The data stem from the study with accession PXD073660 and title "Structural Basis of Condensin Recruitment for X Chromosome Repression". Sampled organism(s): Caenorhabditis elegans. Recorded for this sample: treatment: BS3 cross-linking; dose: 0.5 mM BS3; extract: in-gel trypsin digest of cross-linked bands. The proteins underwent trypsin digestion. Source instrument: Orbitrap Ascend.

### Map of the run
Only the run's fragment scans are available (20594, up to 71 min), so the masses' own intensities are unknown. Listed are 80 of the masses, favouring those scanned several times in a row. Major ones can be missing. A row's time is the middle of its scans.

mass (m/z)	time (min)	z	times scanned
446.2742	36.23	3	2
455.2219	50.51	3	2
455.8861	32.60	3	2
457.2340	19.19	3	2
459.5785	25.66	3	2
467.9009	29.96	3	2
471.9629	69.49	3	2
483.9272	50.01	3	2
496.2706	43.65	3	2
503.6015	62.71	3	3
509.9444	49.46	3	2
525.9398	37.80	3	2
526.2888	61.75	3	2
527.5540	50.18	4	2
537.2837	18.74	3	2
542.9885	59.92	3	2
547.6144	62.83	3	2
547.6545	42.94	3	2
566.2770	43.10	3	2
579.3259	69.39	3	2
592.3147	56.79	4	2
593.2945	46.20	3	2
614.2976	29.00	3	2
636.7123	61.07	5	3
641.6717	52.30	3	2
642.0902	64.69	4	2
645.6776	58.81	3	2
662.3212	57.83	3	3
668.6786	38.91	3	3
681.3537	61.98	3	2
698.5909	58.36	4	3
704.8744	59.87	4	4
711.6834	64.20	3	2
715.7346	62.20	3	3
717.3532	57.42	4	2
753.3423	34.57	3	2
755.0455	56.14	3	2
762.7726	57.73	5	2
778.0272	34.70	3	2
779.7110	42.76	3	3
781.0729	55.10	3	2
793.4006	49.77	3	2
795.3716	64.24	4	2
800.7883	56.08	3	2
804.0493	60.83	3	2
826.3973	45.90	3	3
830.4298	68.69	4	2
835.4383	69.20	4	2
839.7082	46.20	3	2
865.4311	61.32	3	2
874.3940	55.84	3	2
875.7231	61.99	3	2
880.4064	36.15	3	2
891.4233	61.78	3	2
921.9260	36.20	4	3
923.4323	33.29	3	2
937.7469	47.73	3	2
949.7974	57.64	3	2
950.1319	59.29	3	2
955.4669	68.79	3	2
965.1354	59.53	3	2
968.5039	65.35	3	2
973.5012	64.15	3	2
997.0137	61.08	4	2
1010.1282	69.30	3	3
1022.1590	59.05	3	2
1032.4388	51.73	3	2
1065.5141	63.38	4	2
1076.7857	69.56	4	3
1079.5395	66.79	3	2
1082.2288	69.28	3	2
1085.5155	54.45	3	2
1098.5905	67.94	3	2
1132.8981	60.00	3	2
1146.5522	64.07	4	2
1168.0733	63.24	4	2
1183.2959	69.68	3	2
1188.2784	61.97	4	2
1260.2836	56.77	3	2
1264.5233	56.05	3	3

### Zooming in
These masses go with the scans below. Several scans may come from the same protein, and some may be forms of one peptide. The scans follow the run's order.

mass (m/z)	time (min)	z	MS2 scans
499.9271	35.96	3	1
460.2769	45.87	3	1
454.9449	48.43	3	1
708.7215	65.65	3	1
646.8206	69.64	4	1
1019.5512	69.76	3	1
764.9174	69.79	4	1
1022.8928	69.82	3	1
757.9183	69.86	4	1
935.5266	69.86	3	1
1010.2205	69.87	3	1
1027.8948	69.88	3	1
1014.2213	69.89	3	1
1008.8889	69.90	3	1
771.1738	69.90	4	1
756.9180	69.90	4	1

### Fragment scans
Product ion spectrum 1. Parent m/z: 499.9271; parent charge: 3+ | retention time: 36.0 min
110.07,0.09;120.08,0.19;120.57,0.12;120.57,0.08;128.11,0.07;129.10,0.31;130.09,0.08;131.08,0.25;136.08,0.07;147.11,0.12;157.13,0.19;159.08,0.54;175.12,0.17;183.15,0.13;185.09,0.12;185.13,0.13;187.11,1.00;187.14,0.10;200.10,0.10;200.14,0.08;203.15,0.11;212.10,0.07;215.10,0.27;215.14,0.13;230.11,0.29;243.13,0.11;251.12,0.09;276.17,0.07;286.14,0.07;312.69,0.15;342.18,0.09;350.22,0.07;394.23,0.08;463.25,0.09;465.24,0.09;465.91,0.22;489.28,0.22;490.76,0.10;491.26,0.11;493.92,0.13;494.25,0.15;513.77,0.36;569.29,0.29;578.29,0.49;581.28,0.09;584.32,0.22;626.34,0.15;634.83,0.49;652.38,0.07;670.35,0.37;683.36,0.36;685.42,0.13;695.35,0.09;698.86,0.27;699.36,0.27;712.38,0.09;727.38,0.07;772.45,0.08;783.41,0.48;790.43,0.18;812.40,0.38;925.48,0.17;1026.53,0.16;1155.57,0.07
Putative IDs:
1. TGALETLEGHSNLR (almost certain, 99%)
Source protein: Condensin complex subunit capg-1 (capg-1, G5EFJ4)
Interpreted peaks: 110.07 (Imm-H), 131.08 (a(2)), 157.13 (AL-CO internal), 159.08 (b(2)), 175.12 (y(1)), 185.13 (AL internal), 187.14 (TL-CO internal), 212.10 (b(3)-H2O), 215.14 (TL internal), 230.11 (b(3)), 243.13 (LE internal), 342.18 (y(6)^2), 463.25 (y(8)^2), 489.28 (y(4)), 493.92 (precursor-H2O^3), 494.25 (precursor-NH3^3), 513.77 (y(9)^2), 569.29 (y(10)-H2O^2), 578.29 (y(10)^2), 626.34 (y(5)), 634.83 (y(11)^2), 670.35 (y(12)^2), 683.36 (y(6)), 698.86 (y(13)^2), 699.36 (y(13)^2 isotope), 812.40 (y(7)), 925.48 (y(8)), 1026.53 (y(9)), 1155.57 (y(10))

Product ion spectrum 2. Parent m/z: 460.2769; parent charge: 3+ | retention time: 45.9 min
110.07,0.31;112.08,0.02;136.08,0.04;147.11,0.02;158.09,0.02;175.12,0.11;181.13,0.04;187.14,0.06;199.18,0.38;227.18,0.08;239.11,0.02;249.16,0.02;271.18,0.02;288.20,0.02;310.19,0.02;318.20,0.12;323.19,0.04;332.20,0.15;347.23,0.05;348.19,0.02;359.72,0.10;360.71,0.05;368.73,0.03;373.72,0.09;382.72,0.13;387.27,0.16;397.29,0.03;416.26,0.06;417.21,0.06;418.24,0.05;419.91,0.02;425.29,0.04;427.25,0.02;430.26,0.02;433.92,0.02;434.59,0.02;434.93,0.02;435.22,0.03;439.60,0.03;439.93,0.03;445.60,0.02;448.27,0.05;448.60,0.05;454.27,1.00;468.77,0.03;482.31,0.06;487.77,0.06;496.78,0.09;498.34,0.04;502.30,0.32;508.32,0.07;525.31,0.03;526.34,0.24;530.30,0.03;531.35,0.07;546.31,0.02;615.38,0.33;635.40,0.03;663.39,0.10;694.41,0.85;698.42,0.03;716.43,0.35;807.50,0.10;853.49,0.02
Putative IDs:
1. [+42.0106]-RLITHTLDVIR (more likely than not, 75%)
Source protein: Condensin complex subunit capg-1 (capg-1, G5EFJ4), if the peptide is right
Interpreted peaks: 110.07 (Imm-H), 158.09 (y(1)-NH3), 175.12 (y(1)), 199.18 (LI-CO internal), 227.18 (LI internal), 239.11 (TH internal), 271.18 (y(2)-NH3), 288.20 (y(2)), 323.19 (b(5)-H2O^2), 332.20 (b(5)^2), 373.72 (b(6)-H2O^2), 382.72 (b(6)^2), 387.27 (y(3)), 397.29 (a(3)), 418.24 (y(7)-H2O^2), 425.29 (b(3)), 427.25 (y(7)^2), 430.26 (b(7)-H2O^2), 454.27 (precursor-H2O^3), 468.77 (y(8)-H2O^2), 487.77 (b(8)-H2O^2), 496.78 (b(8)^2), 498.34 (a(4)), 502.30 (y(4)), 508.32 (b(4)-H2O), 525.31 (y(9)-H2O^2), 526.34 (b(4)), 546.31 (b(9)^2), 615.38 (y(5)), 635.40 (a(5)), 663.39 (b(5)), 698.42 (y(6)-H2O), 716.43 (y(6)), 853.49 (y(7))

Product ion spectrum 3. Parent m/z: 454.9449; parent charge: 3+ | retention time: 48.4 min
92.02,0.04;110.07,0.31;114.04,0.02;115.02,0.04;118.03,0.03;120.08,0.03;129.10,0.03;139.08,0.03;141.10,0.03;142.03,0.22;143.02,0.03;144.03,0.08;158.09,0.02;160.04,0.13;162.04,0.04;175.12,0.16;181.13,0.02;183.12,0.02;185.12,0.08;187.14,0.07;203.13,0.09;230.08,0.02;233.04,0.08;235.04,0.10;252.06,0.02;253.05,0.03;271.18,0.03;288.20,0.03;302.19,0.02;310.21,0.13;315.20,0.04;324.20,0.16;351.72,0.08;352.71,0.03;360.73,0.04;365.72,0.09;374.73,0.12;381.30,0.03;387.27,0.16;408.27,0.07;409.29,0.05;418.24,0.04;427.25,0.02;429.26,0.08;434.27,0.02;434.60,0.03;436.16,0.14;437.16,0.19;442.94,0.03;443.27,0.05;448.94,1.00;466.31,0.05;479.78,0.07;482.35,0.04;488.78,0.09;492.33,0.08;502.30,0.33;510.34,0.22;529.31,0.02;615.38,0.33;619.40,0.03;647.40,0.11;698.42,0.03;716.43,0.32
Putative IDs:
1. [+26.0157]-RLITHTLDVIR (highly likely, 85%)
Source protein: Condensin complex subunit capg-1 (capg-1, G5EFJ4)
Interpreted peaks: 110.07 (Imm-H), 158.09 (y(1)-NH3), 175.12 (y(1)), 183.12 (b(1)), 271.18 (y(2)-NH3), 288.20 (y(2)), 315.20 (b(5)-H2O^2), 324.20 (b(5)^2), 365.72 (b(6)-H2O^2), 374.73 (b(6)^2), 381.30 (a(3)), 387.27 (y(3)), 409.29 (b(3)), 418.24 (y(7)-H2O^2), 427.25 (y(7)^2), 448.94 (precursor-H2O^3), 479.78 (b(8)-H2O^2), 482.35 (a(4)), 488.78 (b(8)^2), 492.33 (b(4)-H2O), 502.30 (y(4)), 510.34 (b(4)), 529.31 (b(9)-H2O^2), 615.38 (y(5)), 619.40 (a(5)), 647.40 (b(5)), 698.42 (y(6)-H2O), 716.43 (y(6))

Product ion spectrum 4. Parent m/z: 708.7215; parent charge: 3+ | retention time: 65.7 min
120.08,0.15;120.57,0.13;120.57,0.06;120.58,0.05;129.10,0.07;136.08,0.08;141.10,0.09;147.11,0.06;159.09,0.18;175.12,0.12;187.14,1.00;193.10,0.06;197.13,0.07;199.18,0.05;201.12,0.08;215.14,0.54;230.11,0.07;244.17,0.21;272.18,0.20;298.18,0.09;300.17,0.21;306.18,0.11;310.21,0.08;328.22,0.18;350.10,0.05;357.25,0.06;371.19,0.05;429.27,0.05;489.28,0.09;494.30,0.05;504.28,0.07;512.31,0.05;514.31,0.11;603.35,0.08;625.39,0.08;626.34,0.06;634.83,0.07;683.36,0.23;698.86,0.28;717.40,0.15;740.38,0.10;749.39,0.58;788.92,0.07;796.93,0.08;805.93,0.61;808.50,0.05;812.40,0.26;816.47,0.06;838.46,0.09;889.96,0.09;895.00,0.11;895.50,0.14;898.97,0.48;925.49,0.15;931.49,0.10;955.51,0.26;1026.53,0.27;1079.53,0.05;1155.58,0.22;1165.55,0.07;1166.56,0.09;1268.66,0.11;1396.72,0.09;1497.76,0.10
Relative to scan 1, this peptide measures about 626.38 Da heavier. Shared peaks include that scan's y(5), y(6), y(7), y(8), y(9), y(10), y(11)^2 and y(13)^2.
Putative IDs:
1. TLLWLTGALETLEGHSNLR (almost certain, 99%)
Source protein: Condensin complex subunit capg-1 (capg-1, G5EFJ4)
Interpreted peaks: 159.09 (Imm-W), 175.12 (y(1)), 187.14 (a(2)), 197.13 (b(2)-H2O), 215.14 (b(2)), 230.11 (TGA internal), 272.18 (LW-CO internal), 300.17 (LW internal), 310.21 (b(3)-H2O), 328.22 (b(3)), 371.19 (GALE internal), 489.28 (y(4)), 514.31 (b(4)), 626.34 (y(5)), 634.83 (y(11)^2), 683.36 (y(6)), 698.86 (y(13)^2), 740.38 (y(14)-H2O^2), 749.39 (y(14)^2), 796.93 (y(15)-H2O^2), 805.93 (y(15)^2), 812.40 (y(7)), 889.96 (y(16)-H2O^2), 898.97 (y(16)^2), 925.49 (y(8)), 955.51 (y(17)^2), 1026.53 (y(9)), 1155.58 (y(10)), 1268.66 (y(11)), 1396.72 (y(13)), 1497.76 (y(14))

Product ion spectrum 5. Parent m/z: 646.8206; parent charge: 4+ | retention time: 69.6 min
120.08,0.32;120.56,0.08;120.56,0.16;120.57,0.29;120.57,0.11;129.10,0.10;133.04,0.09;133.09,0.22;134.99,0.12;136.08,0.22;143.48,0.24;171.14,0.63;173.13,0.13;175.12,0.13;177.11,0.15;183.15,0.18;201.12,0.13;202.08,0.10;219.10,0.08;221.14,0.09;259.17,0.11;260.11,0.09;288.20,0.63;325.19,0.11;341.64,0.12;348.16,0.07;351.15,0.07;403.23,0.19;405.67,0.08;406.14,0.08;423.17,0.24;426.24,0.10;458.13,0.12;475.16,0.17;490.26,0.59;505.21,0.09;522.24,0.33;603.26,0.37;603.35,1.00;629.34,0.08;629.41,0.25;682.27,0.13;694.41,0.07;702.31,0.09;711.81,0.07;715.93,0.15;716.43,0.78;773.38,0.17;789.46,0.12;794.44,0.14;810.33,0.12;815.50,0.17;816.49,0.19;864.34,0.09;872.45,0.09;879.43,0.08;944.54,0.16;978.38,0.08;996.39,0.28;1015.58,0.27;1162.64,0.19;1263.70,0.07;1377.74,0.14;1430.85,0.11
Putative IDs:
1. QMYVC[+57.0215]QADPINTFAEVLISDLR via the M+1 peak (almost certain, 99%)
Source protein: Condensin complex subunit capg-1 (capg-1, G5EFJ4)
Interpreted peaks: 120.08 (Imm-F), 133.04 (Imm-C(cam)), 136.08 (Imm-Y), 173.13 (IS-CO internal), 175.12 (y(1)), 201.12 (IS internal), 260.11 (b(2)), 288.20 (y(2)), 325.19 (PIN internal), 348.16 (FAE internal), 403.23 (y(3)), 406.14 (b(3)-NH3), 423.17 (b(3)), 426.24 (PINT internal), 475.16 (C[+57.0215]QAD internal), 490.26 (y(4)), 505.21 (b(4)-NH3), 522.24 (b(4)), 603.35 (y(5)), 682.27 (b(5)), 716.43 (y(6)), 794.44 (y(14)^2), 810.33 (b(6)), 815.50 (y(7)), 864.34 (b(7)-NH3), 944.54 (y(8)), 978.38 (b(8)-H2O), 996.39 (b(8)), 1015.58 (y(9)), 1162.64 (y(10)), 1263.70 (y(11)), 1377.74 (y(12))

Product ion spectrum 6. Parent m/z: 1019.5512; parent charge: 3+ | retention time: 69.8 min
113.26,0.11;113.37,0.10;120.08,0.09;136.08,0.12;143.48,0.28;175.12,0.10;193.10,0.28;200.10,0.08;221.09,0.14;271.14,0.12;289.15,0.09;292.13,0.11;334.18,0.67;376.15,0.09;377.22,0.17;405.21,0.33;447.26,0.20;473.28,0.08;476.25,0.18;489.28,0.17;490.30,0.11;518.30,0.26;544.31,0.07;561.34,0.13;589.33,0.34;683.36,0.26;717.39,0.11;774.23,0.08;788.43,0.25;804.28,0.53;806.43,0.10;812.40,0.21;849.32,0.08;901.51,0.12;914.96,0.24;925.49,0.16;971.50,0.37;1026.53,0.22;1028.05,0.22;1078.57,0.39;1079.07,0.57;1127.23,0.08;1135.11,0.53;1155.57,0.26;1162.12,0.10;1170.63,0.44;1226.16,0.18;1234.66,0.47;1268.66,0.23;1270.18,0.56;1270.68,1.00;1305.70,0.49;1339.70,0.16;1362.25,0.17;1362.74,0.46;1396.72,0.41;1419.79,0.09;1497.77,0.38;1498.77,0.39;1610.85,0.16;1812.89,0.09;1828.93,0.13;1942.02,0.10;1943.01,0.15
Against scan 4, the neutral mass is about 932.49 Da heavier. Recurring here: scan 4's y(6), y(7), y(8), y(9), y(10), y(11), y(13) and y(14).
Putative IDs:
1. GYILAAQALTLLW[+31.9898]LTGALETLEGHSNLR (highly likely, 90%)
Source protein: Condensin complex subunit capg-1 (capg-1, G5EFJ4)
Interpreted peaks: 136.08 (Imm-Y), 175.12 (y(1)), 193.10 (a(2)), 200.10 (AQ internal), 221.09 (b(2)), 271.14 (AAQ internal), 334.18 (b(3)), 447.26 (b(4)), 489.28 (y(4)), 490.30 (a(5)), 518.30 (b(5)), 561.34 (a(6)), 589.33 (b(6)), 683.36 (y(6)), 717.39 (b(7)), 788.43 (b(8)), 812.40 (y(7)), 901.51 (b(9)), 914.96 (y(16)^2), 925.49 (y(8)), 971.50 (y(17)^2), 1026.53 (y(9)), 1028.05 (y(18)^2), 1078.57 (y(19)^2), 1079.07 (y(19)^2 isotope), 1135.11 (y(20)^2), 1155.57 (y(10)), 1162.12 (y(21)-NH3^2), 1170.63 (y(21)^2), 1234.66 (y(22)^2), 1268.66 (y(11)), 1270.18 (y(23)^2), 1270.68 (y(23)^2 isotope), 1305.70 (y(24)^2), 1339.70 (y(12)), 1362.25 (y(25)^2), 1362.74 (y(25)^2 isotope), 1396.72 (y(13)), 1497.77 (y(14)), 1498.77 (y(14) isotope), 1610.85 (y(15)), 1828.93 (y(16))

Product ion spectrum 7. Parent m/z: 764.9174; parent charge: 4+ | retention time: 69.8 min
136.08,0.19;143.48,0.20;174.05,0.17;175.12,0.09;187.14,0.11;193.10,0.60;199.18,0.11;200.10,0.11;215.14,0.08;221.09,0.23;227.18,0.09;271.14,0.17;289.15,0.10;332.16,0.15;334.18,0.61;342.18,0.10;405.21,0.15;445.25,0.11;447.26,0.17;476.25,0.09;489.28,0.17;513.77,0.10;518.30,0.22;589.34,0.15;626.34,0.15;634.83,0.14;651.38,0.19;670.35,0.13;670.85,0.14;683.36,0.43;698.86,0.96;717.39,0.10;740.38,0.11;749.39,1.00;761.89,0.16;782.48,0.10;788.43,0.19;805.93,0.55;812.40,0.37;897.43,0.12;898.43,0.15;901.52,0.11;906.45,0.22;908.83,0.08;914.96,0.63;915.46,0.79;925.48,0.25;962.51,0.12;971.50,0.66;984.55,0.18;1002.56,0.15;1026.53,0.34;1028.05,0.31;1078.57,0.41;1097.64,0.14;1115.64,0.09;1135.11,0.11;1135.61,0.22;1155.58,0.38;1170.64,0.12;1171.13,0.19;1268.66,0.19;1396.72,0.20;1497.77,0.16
The same neutral mass as scan 6, in a different charge state and at about the same time. The peaks in common include that scan's y(13), y(14), y(16)^2, y(17)^2, y(18)^2, y(19)^2, y(20)^2 and y(21)^2.
Putative IDs:
1. GYILAAQALTLLW[+31.9898]LTGALETLEGHSNLR (highly likely, 90%)
Source protein: Condensin complex subunit capg-1 (capg-1, G5EFJ4)
Interpreted peaks: 136.08 (Imm-Y), 175.12 (y(1)), 187.14 (LT-CO internal), 193.10 (a(2)), 199.18 (IL-CO internal), 200.10 (AQ internal), 215.14 (LT internal), 221.09 (b(2)), 227.18 (IL internal), 271.14 (AAQ internal), 332.16 (LW[+31.9898] internal), 334.18 (b(3)), 342.18 (AAQA internal), 445.25 (LLW[+31.9898] internal), 447.26 (b(4)), 489.28 (y(4)), 513.77 (y(9)^2), 518.30 (b(5)), 589.34 (b(6)), 626.34 (y(5)), 634.83 (y(11)^2), 683.36 (y(6)), 698.86 (y(13)^2), 717.39 (b(7)), 740.38 (y(14)-H2O^2), 749.39 (y(14)^2), 788.43 (b(8)), 805.93 (y(15)^2), 812.40 (y(7)), 901.52 (b(9)), 906.45 (y(16)-NH3^2), 914.96 (y(16)^2), 915.46 (y(16)^2 isotope), 925.48 (y(8)), 962.51 (y(17)-H2O^2), 971.50 (y(17)^2), 984.55 (b(10)-H2O), 1002.56 (b(10)), 1026.53 (y(9)), 1028.05 (y(18)^2), 1078.57 (y(19)^2), 1097.64 (b(11)-H2O), 1115.64 (b(11)), 1135.11 (y(20)^2), 1135.61 (y(20)^2 isotope), 1155.58 (y(10)), 1170.64 (y(21)^2), 1171.13 (y(21)^2 isotope), 1268.66 (y(11)), 1396.72 (y(13)), 1497.77 (y(14))

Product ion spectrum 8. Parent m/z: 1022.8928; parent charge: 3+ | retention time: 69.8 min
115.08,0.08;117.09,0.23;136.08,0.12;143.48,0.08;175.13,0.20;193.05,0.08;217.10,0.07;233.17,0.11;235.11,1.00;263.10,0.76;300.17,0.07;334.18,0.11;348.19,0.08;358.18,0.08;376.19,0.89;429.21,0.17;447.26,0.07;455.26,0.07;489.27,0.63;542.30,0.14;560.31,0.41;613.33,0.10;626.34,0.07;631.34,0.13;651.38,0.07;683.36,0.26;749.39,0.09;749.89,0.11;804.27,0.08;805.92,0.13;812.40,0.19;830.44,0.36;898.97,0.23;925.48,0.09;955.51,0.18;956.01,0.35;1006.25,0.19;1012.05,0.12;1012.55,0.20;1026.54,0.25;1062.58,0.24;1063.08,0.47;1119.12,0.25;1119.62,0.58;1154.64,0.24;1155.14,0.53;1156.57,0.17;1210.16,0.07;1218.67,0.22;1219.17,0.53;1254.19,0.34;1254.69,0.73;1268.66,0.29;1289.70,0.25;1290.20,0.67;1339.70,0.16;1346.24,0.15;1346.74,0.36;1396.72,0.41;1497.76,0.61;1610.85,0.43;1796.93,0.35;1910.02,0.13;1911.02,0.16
Compared with scan 7, the neutral mass is about 10.02 Da heavier. The peaks in common include that scan's y(7), y(8), y(9), y(11), y(13), y(14), y(14)^2 and y(15)^2.
Putative IDs:
1. [+42.0106]-GYILAAQALTLLWLTGALETLEGHSNLR (about even, 55%)
Source protein: Condensin complex subunit capg-1 (capg-1, G5EFJ4), if the peptide is right
Interpreted peaks: 136.08 (Imm-Y), 235.11 (a(2)), 263.10 (b(2)), 300.17 (LW internal), 348.19 (a(3)), 358.18 (b(3)-H2O), 376.19 (b(3)), 489.27 (b(4)), 542.30 (b(5)-H2O), 560.31 (b(5)), 613.33 (b(6)-H2O), 626.34 (y(5)), 631.34 (b(6)), 683.36 (y(6)), 749.39 (y(14)^2), 749.89 (y(14)^2 isotope), 805.92 (y(15)^2), 812.40 (y(7)), 830.44 (b(8)), 898.97 (y(16)^2), 925.48 (y(8)), 955.51 (y(17)^2), 956.01 (y(17)^2 isotope), 1012.05 (y(18)^2), 1012.55 (y(18)^2 isotope), 1026.54 (y(9)), 1062.58 (y(19)^2), 1063.08 (y(19)^2 isotope), 1119.12 (y(20)^2), 1119.62 (y(20)^2 isotope), 1154.64 (y(21)^2), 1155.14 (y(21)^2 isotope), 1210.16 (y(22)-NH3^2), 1218.67 (y(22)^2), 1219.17 (y(22)^2 isotope), 1254.19 (y(23)^2), 1254.69 (y(23)^2 isotope), 1268.66 (y(11)), 1289.70 (b(24)^2), 1290.20 (b(24)^2 isotope), 1339.70 (y(12)), 1346.24 (y(25)^2), 1346.74 (y(25)^2 isotope), 1396.72 (y(13)), 1497.76 (y(14)), 1610.85 (y(15)), 1796.93 (y(16)), 1910.02 (y(17)), 1911.02 (y(17) isotope)

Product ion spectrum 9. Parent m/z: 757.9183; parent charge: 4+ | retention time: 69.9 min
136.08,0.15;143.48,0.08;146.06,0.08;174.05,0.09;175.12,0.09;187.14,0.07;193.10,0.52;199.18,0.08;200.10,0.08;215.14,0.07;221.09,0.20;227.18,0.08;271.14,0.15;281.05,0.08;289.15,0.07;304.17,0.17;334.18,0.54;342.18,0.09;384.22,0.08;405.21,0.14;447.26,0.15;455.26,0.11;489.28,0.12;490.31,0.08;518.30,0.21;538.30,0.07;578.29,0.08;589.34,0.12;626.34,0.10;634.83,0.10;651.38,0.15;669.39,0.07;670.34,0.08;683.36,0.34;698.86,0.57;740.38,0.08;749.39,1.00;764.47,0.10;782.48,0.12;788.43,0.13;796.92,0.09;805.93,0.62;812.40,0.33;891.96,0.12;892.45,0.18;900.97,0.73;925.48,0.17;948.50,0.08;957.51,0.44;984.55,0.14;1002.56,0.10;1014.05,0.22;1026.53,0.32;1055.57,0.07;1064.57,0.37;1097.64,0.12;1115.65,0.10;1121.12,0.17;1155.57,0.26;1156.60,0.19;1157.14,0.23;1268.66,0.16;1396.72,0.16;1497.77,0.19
Relative to scan 6, this peptide measures about 27.99 Da lighter. Recurring here: scan 6's y(6), y(7), y(8), y(9), y(10), y(11), y(13) and y(14). Shifted by that mass, divided by the ion's charge: that scan's y(16)^2 to 900.97, y(17)^2 to 957.51, y(18)^2 to 1014.05, y(19)^2 to 1064.57, y(20)^2 to 1121.12.
Putative IDs:
1. GYILAAQALTLLW[+3.9949]LTGALETLEGHSNLR (highly likely, 90%)
Source protein: Condensin complex subunit capg-1 (capg-1, G5EFJ4)
Interpreted peaks: 136.08 (Imm-Y), 175.12 (y(1)), 187.14 (LT-CO internal), 193.10 (a(2)), 199.18 (IL-CO internal), 200.10 (AQ internal), 215.14 (LT internal), 221.09 (b(2)), 227.18 (IL internal), 271.14 (AAQ internal), 304.17 (LW[+3.9949] internal), 334.18 (b(3)), 342.18 (AAQA internal), 384.22 (LAAQ internal), 405.21 (W[+3.9949]LT internal), 447.26 (b(4)), 489.28 (y(4)), 518.30 (b(5)), 578.29 (y(10)^2), 589.34 (b(6)), 626.34 (y(5)), 634.83 (y(11)^2), 670.34 (y(12)^2), 683.36 (y(6)), 698.86 (y(13)^2), 740.38 (y(14)-H2O^2), 749.39 (y(14)^2), 788.43 (b(8)), 796.92 (y(15)-H2O^2), 805.93 (y(15)^2), 812.40 (y(7)), 891.96 (y(16)-H2O^2), 892.45 (y(16)-NH3^2), 900.97 (y(16)^2), 925.48 (y(8)), 948.50 (y(17)-H2O^2), 957.51 (y(17)^2), 984.55 (b(10)-H2O), 1002.56 (b(10)), 1014.05 (y(18)^2), 1026.53 (y(9)), 1055.57 (y(19)-H2O^2), 1064.57 (y(19)^2), 1097.64 (b(11)-H2O), 1115.65 (b(11)), 1121.12 (y(20)^2), 1155.57 (y(10)), 1268.66 (y(11)), 1396.72 (y(13)), 1497.77 (y(14))

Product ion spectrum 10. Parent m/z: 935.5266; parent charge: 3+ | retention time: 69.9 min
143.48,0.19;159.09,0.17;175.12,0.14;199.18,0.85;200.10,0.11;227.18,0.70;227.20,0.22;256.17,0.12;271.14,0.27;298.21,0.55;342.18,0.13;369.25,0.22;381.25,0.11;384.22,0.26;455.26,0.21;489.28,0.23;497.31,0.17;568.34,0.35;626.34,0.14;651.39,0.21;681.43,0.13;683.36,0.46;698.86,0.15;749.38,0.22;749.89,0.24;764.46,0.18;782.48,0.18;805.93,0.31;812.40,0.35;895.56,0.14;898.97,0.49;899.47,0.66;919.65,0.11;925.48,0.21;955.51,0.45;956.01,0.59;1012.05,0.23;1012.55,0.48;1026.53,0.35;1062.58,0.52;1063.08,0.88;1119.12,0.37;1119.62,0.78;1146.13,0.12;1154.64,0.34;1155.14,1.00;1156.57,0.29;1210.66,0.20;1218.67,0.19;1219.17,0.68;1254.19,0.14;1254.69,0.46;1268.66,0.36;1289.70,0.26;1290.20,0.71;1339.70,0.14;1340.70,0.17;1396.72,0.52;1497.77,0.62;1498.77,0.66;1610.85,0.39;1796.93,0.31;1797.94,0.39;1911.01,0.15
Compared with scan 4, this peptide measures about 680.42 Da heavier. Recurring here: that scan's y(11), y(13), y(13)^2, y(14), y(14)^2, y(15)^2, y(16)^2 and y(17)^2. Shifted by that mass: that scan's b(2) to 895.56 (b(9) here).
Putative IDs:
1. ILAAQALTLLWLTGALETLEGHSNLR (almost certain, 99%)
Source protein: Condensin complex subunit capg-1 (capg-1, G5EFJ4)
Interpreted peaks: 159.09 (Imm-W), 175.12 (y(1)), 199.18 (a(2)), 200.10 (AQ internal), 227.18 (b(2)), 256.17 (LAA internal), 271.14 (AAQ internal), 298.21 (b(3)), 342.18 (AAQA internal), 369.25 (b(4)), 384.22 (LAAQ internal), 489.28 (y(4)), 497.31 (b(5)), 568.34 (b(6)), 626.34 (y(5)), 681.43 (b(7)), 683.36 (y(6)), 698.86 (y(13)^2), 749.38 (y(14)^2), 749.89 (y(14)^2 isotope), 764.46 (b(8)-H2O), 782.48 (b(8)), 805.93 (y(15)^2), 812.40 (y(7)), 895.56 (b(9)), 898.97 (y(16)^2), 899.47 (y(16)^2 isotope), 925.48 (y(8)), 955.51 (y(17)^2), 956.01 (y(17)^2 isotope), 1012.05 (y(18)^2), 1012.55 (y(18)^2 isotope), 1026.53 (y(9)), 1062.58 (y(19)^2), 1063.08 (y(19)^2 isotope), 1119.12 (y(20)^2), 1119.62 (y(20)^2 isotope), 1154.64 (y(21)^2), 1218.67 (y(22)^2), 1254.19 (y(23)^2), 1268.66 (y(11)), 1289.70 (y(24)^2), 1290.20 (y(24)^2 isotope), 1339.70 (y(12)), 1340.70 (y(12) isotope), 1396.72 (y(13)), 1497.77 (y(14)), 1498.77 (y(14) isotope), 1610.85 (y(15)), 1796.93 (y(16)), 1797.94 (y(16) isotope)

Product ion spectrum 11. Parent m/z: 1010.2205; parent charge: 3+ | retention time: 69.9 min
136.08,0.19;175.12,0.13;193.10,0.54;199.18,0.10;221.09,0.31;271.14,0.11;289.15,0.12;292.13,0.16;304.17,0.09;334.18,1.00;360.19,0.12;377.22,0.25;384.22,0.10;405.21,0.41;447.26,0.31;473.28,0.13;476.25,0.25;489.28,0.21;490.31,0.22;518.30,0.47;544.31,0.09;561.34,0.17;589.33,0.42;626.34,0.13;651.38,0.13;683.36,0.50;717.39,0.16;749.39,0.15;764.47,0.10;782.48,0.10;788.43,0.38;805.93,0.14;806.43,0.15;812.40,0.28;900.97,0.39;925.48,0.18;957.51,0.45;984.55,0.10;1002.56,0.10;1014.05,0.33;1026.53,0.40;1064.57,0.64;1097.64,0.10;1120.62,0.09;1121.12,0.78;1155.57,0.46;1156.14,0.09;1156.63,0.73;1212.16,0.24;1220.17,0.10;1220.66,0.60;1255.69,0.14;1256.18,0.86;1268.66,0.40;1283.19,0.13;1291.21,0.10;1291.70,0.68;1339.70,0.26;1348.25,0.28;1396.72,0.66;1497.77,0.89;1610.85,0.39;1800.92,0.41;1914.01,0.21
Same neutral mass as scan 9, in a different charge state and at about the same time. Recurring here: scan 9's y(14), y(14)^2, y(15)^2, y(16)^2, y(17)^2, y(18)^2, y(19)^2 and y(20)^2.
Putative IDs:
1. GYILAAQALTLLW[+3.9949]LTGALETLEGHSNLR (highly likely, 90%)
Source protein: Condensin complex subunit capg-1 (capg-1, G5EFJ4)
Interpreted peaks: 136.08 (Imm-Y), 175.12 (y(1)), 193.10 (a(2)), 221.09 (b(2)), 271.14 (AAQ internal), 304.17 (LW[+3.9949] internal), 334.18 (b(3)), 384.22 (LAAQ internal), 405.21 (W[+3.9949]LT internal), 447.26 (b(4)), 489.28 (y(4)), 490.31 (a(5)), 518.30 (b(5)), 561.34 (a(6)), 589.33 (b(6)), 626.34 (y(5)), 683.36 (y(6)), 717.39 (b(7)), 749.39 (y(14)^2), 788.43 (b(8)), 805.93 (y(15)^2), 806.43 (y(15)^2 isotope), 812.40 (y(7)), 900.97 (y(16)^2), 925.48 (y(8)), 957.51 (y(17)^2), 984.55 (b(10)-H2O), 1002.56 (b(10)), 1014.05 (y(18)^2), 1026.53 (y(9)), 1064.57 (y(19)^2), 1097.64 (b(11)-H2O), 1121.12 (y(20)^2), 1155.57 (y(10)), 1156.63 (y(21)^2), 1212.16 (y(22)-NH3^2), 1220.66 (y(22)^2), 1256.18 (y(23)^2), 1268.66 (y(11)), 1283.19 (y(24)-NH3^2), 1291.70 (y(24)^2), 1339.70 (y(12)), 1348.25 (y(25)^2), 1396.72 (y(13)), 1497.77 (y(14)), 1610.85 (y(15)), 1800.92 (y(16)), 1914.01 (y(17))

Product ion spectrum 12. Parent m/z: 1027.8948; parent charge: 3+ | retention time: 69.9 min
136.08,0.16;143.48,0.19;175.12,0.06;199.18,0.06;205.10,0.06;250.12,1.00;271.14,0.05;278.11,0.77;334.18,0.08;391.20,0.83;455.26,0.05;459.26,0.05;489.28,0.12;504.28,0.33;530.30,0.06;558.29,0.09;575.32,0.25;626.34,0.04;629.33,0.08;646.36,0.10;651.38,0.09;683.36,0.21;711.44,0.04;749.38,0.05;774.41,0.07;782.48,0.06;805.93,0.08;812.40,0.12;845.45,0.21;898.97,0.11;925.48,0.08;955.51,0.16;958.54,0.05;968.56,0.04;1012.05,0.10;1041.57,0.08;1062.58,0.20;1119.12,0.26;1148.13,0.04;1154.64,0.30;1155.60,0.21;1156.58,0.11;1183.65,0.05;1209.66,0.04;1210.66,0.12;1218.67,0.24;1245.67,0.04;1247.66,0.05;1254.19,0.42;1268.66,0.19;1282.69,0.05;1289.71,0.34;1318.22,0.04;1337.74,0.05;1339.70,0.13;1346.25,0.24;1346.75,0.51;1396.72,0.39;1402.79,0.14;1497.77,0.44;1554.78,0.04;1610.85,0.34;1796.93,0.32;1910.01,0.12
Against scan 7, the neutral mass is about 25.02 Da heavier. Shared peaks include that scan's y(6), y(7), y(8), y(11), y(13), y(14), y(14)^2 and y(15)^2.
Putative IDs:
1. [+57.0215]-GYILAAQALTLLWLTGALETLEGHSNLR (about even, 60%)
Source protein: Condensin complex subunit capg-1 (capg-1, G5EFJ4), if the peptide is right
Interpreted peaks: 136.08 (Imm-Y), 175.12 (y(1)), 250.12 (a(2)), 271.14 (AAQ internal), 278.11 (b(2)), 391.20 (b(3)), 489.28 (y(4)), 504.28 (b(4)), 575.32 (b(5)), 626.34 (y(5)), 646.36 (b(6)), 683.36 (y(6)), 749.38 (y(14)^2), 774.41 (b(7)), 805.93 (y(15)^2), 812.40 (y(7)), 845.45 (b(8)), 898.97 (y(16)^2), 925.48 (y(8)), 955.51 (y(17)^2), 958.54 (b(9)), 1012.05 (y(18)^2), 1041.57 (b(10)-H2O), 1062.58 (y(19)^2), 1119.12 (y(20)^2), 1154.64 (y(21)^2), 1209.66 (y(22)-H2O^2), 1218.67 (y(22)^2), 1245.67 (y(23)-NH3^2), 1254.19 (y(23)^2), 1268.66 (y(11)), 1289.71 (y(24)^2), 1337.74 (y(25)-NH3^2), 1339.70 (y(12)), 1346.25 (y(25)^2), 1346.75 (y(25)^2 isotope), 1396.72 (y(13)), 1402.79 (y(26)^2), 1497.77 (y(14)), 1610.85 (y(15)), 1796.93 (y(16)), 1910.01 (y(17))

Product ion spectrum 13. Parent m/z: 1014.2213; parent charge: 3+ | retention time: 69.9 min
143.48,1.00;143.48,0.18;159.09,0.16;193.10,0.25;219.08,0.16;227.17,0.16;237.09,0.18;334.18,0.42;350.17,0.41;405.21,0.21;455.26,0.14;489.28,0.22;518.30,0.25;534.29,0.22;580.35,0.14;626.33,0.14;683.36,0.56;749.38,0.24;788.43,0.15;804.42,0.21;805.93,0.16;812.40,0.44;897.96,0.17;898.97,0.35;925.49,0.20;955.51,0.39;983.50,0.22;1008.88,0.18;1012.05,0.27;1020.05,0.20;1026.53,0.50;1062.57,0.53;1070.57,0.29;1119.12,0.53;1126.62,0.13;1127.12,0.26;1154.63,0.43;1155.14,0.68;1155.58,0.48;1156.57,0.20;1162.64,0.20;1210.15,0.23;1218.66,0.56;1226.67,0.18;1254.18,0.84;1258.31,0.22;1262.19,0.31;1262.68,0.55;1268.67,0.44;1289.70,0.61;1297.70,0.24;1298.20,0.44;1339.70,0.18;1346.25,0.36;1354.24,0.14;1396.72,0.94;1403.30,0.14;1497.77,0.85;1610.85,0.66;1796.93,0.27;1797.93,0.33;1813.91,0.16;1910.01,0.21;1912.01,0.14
Putative IDs: no peptide assigned

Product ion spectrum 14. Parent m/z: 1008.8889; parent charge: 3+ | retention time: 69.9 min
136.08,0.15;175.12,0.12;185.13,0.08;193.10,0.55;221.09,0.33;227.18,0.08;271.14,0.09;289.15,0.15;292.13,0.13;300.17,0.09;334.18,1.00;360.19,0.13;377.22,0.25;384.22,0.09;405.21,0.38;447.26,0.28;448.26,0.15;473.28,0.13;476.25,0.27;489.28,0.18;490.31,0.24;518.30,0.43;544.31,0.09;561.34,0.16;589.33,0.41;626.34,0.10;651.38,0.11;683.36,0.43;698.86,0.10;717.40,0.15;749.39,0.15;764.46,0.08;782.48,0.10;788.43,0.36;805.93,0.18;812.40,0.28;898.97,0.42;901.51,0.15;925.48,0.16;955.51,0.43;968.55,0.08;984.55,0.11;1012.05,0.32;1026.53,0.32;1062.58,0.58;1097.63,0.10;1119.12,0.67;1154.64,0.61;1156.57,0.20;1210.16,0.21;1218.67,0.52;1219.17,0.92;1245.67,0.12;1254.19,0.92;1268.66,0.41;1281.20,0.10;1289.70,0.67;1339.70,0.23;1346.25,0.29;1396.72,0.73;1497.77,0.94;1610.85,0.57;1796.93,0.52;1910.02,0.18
Relative to scan 11, this peptide measures about 3.99 Da lighter. Shared peaks include scan 11's y(9), y(11), y(12), y(13), y(14), y(14)^2, y(15) and y(15)^2. Shifted by that mass, divided by the ion's charge: scan 11's y(16) to 1796.93, y(16)^2 to 898.97, y(17) to 1910.02, y(17)^2 to 955.51, y(18)^2 to 1012.05.
Putative IDs:
1. GYILAAQALTLLWLTGALETLEGHSNLR (almost certain, 99%)
Source protein: Condensin complex subunit capg-1 (capg-1, G5EFJ4)
Interpreted peaks: 136.08 (Imm-Y), 175.12 (y(1)), 185.13 (LA internal), 193.10 (a(2)), 221.09 (b(2)), 227.18 (IL internal), 271.14 (AAQ internal), 300.17 (LW internal), 334.18 (b(3)), 384.22 (LAAQ internal), 447.26 (b(4)), 489.28 (y(4)), 490.31 (a(5)), 518.30 (b(5)), 561.34 (a(6)), 589.33 (b(6)), 626.34 (y(5)), 683.36 (y(6)), 698.86 (y(13)^2), 717.40 (b(7)), 749.39 (y(14)^2), 788.43 (b(8)), 805.93 (y(15)^2), 812.40 (y(7)), 898.97 (y(16)^2), 901.51 (b(9)), 925.48 (y(8)), 955.51 (y(17)^2), 984.55 (b(10)-H2O), 1012.05 (y(18)^2), 1026.53 (y(9)), 1062.58 (y(19)^2), 1097.63 (b(11)-H2O), 1119.12 (y(20)^2), 1154.64 (y(21)^2), 1210.16 (y(22)-NH3^2), 1218.67 (y(22)^2), 1219.17 (y(22)^2 isotope), 1245.67 (y(23)-NH3^2), 1254.19 (y(23)^2), 1268.66 (y(11)), 1281.20 (y(24)-NH3^2), 1289.70 (y(24)^2), 1339.70 (y(12)), 1346.25 (y(25)^2), 1396.72 (y(13)), 1497.77 (y(14)), 1610.85 (y(15)), 1796.93 (y(16)), 1910.02 (y(17))

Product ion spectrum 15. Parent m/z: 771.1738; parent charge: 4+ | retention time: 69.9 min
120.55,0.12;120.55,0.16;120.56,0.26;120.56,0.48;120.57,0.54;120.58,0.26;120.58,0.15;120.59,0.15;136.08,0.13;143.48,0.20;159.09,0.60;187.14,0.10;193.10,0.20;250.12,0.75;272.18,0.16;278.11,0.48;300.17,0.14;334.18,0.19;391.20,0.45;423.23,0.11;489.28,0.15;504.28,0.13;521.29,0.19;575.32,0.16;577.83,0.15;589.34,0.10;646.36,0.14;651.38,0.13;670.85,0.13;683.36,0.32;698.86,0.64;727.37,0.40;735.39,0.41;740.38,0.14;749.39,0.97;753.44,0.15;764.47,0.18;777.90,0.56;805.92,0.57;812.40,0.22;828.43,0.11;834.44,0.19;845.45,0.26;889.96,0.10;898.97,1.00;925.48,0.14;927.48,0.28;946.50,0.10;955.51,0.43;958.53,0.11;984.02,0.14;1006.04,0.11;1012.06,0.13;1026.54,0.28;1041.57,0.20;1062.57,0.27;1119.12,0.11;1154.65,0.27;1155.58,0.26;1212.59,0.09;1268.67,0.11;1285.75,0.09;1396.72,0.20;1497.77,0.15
Putative IDs:
1. [+57.0215]-GYILAAQALTLLWLTGALETLEGHSNLR (less likely, 35%)
Source protein: Condensin complex subunit capg-1 (capg-1, G5EFJ4), if the peptide is right
Interpreted peaks: 136.08 (Imm-Y), 159.09 (Imm-W), 250.12 (a(2)), 272.18 (LW-CO internal), 278.11 (b(2)), 300.17 (LW internal), 391.20 (b(3)), 489.28 (y(4)), 504.28 (b(4)), 575.32 (b(5)), 646.36 (b(6)), 683.36 (y(6)), 698.86 (y(13)^2), 740.38 (y(14)-H2O^2), 749.39 (y(14)^2), 805.92 (y(15)^2), 812.40 (y(7)), 828.43 (b(8)-NH3), 845.45 (b(8)), 889.96 (y(16)-H2O^2), 898.97 (y(16)^2), 925.48 (y(8)), 946.50 (y(17)-H2O^2), 955.51 (y(17)^2), 958.53 (b(9)), 1012.06 (y(18)^2), 1026.54 (y(9)), 1041.57 (b(10)-H2O), 1062.57 (y(19)^2), 1119.12 (y(20)^2), 1154.65 (y(21)^2), 1155.58 (y(10)), 1268.67 (y(11)), 1285.75 (b(12)), 1396.72 (y(13)), 1497.77 (y(14))

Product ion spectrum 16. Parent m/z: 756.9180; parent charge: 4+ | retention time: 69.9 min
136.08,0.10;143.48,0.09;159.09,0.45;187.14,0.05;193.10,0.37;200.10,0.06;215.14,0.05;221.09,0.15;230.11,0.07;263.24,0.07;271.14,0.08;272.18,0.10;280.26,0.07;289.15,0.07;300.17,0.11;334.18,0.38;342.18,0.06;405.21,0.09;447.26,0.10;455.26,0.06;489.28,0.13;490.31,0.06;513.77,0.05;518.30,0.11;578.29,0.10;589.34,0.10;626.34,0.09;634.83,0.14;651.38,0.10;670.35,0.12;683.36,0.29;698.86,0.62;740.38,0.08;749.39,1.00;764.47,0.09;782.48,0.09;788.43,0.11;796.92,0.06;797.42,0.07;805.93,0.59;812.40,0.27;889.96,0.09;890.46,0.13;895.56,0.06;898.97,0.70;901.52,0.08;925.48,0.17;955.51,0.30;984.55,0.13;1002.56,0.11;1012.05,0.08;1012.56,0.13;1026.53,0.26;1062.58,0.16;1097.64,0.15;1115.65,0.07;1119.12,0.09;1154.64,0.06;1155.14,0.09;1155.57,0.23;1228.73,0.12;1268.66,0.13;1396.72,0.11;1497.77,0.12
Same neutral mass as scan 14, at another charge and at about the same time. Shared peaks include that scan's y(14)^2, y(15)^2, y(16)^2, y(17)^2, y(18)^2, y(19)^2, y(20)^2 and y(21)^2.
Putative IDs:
1. GYILAAQALTLLWLTGALETLEGHSNLR (almost certain, 99%)
Source protein: Condensin complex subunit capg-1 (capg-1, G5EFJ4)
Interpreted peaks: 136.08 (Imm-Y), 159.09 (Imm-W), 187.14 (LT-CO internal), 193.10 (a(2)), 200.10 (AQ internal), 215.14 (LT internal), 221.09 (b(2)), 230.11 (TGA internal), 271.14 (AAQ internal), 272.18 (LW-CO internal), 300.17 (LW internal), 334.18 (b(3)), 342.18 (AAQA internal), 447.26 (b(4)), 489.28 (y(4)), 513.77 (y(9)^2), 518.30 (b(5)), 578.29 (y(10)^2), 589.34 (b(6)), 626.34 (y(5)), 634.83 (y(11)^2), 670.35 (y(12)^2), 683.36 (y(6)), 698.86 (y(13)^2), 740.38 (y(14)-H2O^2), 749.39 (y(14)^2), 788.43 (b(8)), 796.92 (y(15)-H2O^2), 797.42 (y(15)-H2O^2 isotope), 805.93 (y(15)^2), 812.40 (y(7)), 889.96 (y(16)-H2O^2), 890.46 (y(16)-NH3^2), 898.97 (y(16)^2), 901.52 (b(9)), 925.48 (y(8)), 955.51 (y(17)^2), 984.55 (b(10)-H2O), 1002.56 (b(10)), 1012.05 (y(18)^2), 1012.56 (y(18)^2 isotope), 1026.53 (y(9)), 1062.58 (y(19)^2), 1097.64 (b(11)-H2O), 1115.65 (b(11)), 1119.12 (y(20)^2), 1154.64 (y(21)^2), 1155.14 (y(21)^2 isotope), 1155.57 (y(10)), 1228.73 (b(12)), 1268.66 (y(11)), 1396.72 (y(13)), 1497.77 (y(14))

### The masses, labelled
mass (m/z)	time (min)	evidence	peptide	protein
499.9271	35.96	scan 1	TGALETLEGHSNLR	capg-1
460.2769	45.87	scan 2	[+42.0106]-RLITHTLDVIR (uncertain)	capg-1, if the peptide is right
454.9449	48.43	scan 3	[+26.0157]-RLITHTLDVIR	capg-1
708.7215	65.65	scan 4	TLLWLTGALETLEGHSNLR	capg-1
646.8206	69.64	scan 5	QMYVC[+57.0215]QADPINTFAEVLISDLR via the M+1 peak	capg-1
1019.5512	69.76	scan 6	GYILAAQALTLLW[+31.9898]LTGALETLEGHSNLR	capg-1
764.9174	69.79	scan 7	GYILAAQALTLLW[+31.9898]LTGALETLEGHSNLR	capg-1
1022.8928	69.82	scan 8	[+42.0106]-GYILAAQALTLLWLTGALETLEGHSNLR (uncertain)	capg-1, if the peptide is right
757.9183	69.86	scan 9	GYILAAQALTLLW[+3.9949]LTGALETLEGHSNLR	capg-1
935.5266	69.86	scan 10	ILAAQALTLLWLTGALETLEGHSNLR	capg-1
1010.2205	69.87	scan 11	GYILAAQALTLLW[+3.9949]LTGALETLEGHSNLR	capg-1
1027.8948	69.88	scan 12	[+57.0215]-GYILAAQALTLLWLTGALETLEGHSNLR (uncertain)	capg-1, if the peptide is right
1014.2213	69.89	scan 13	unassigned	-
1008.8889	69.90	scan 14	GYILAAQALTLLWLTGALETLEGHSNLR	capg-1
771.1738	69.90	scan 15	[+57.0215]-GYILAAQALTLLWLTGALETLEGHSNLR (only a guess)	capg-1, if the peptide is right
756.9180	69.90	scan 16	GYILAAQALTLLWLTGALETLEGHSNLR	capg-1

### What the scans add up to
- Scans 1, 3, 4, 5, 6, 7, 9, 10, 11, 14 and 16: 6 peptides of Condensin complex subunit capg-1 (capg-1, G5EFJ4). These scans cover residues 405-465 of its 1153 residues. Scans 2, 8, 12 and 15 may belong here too.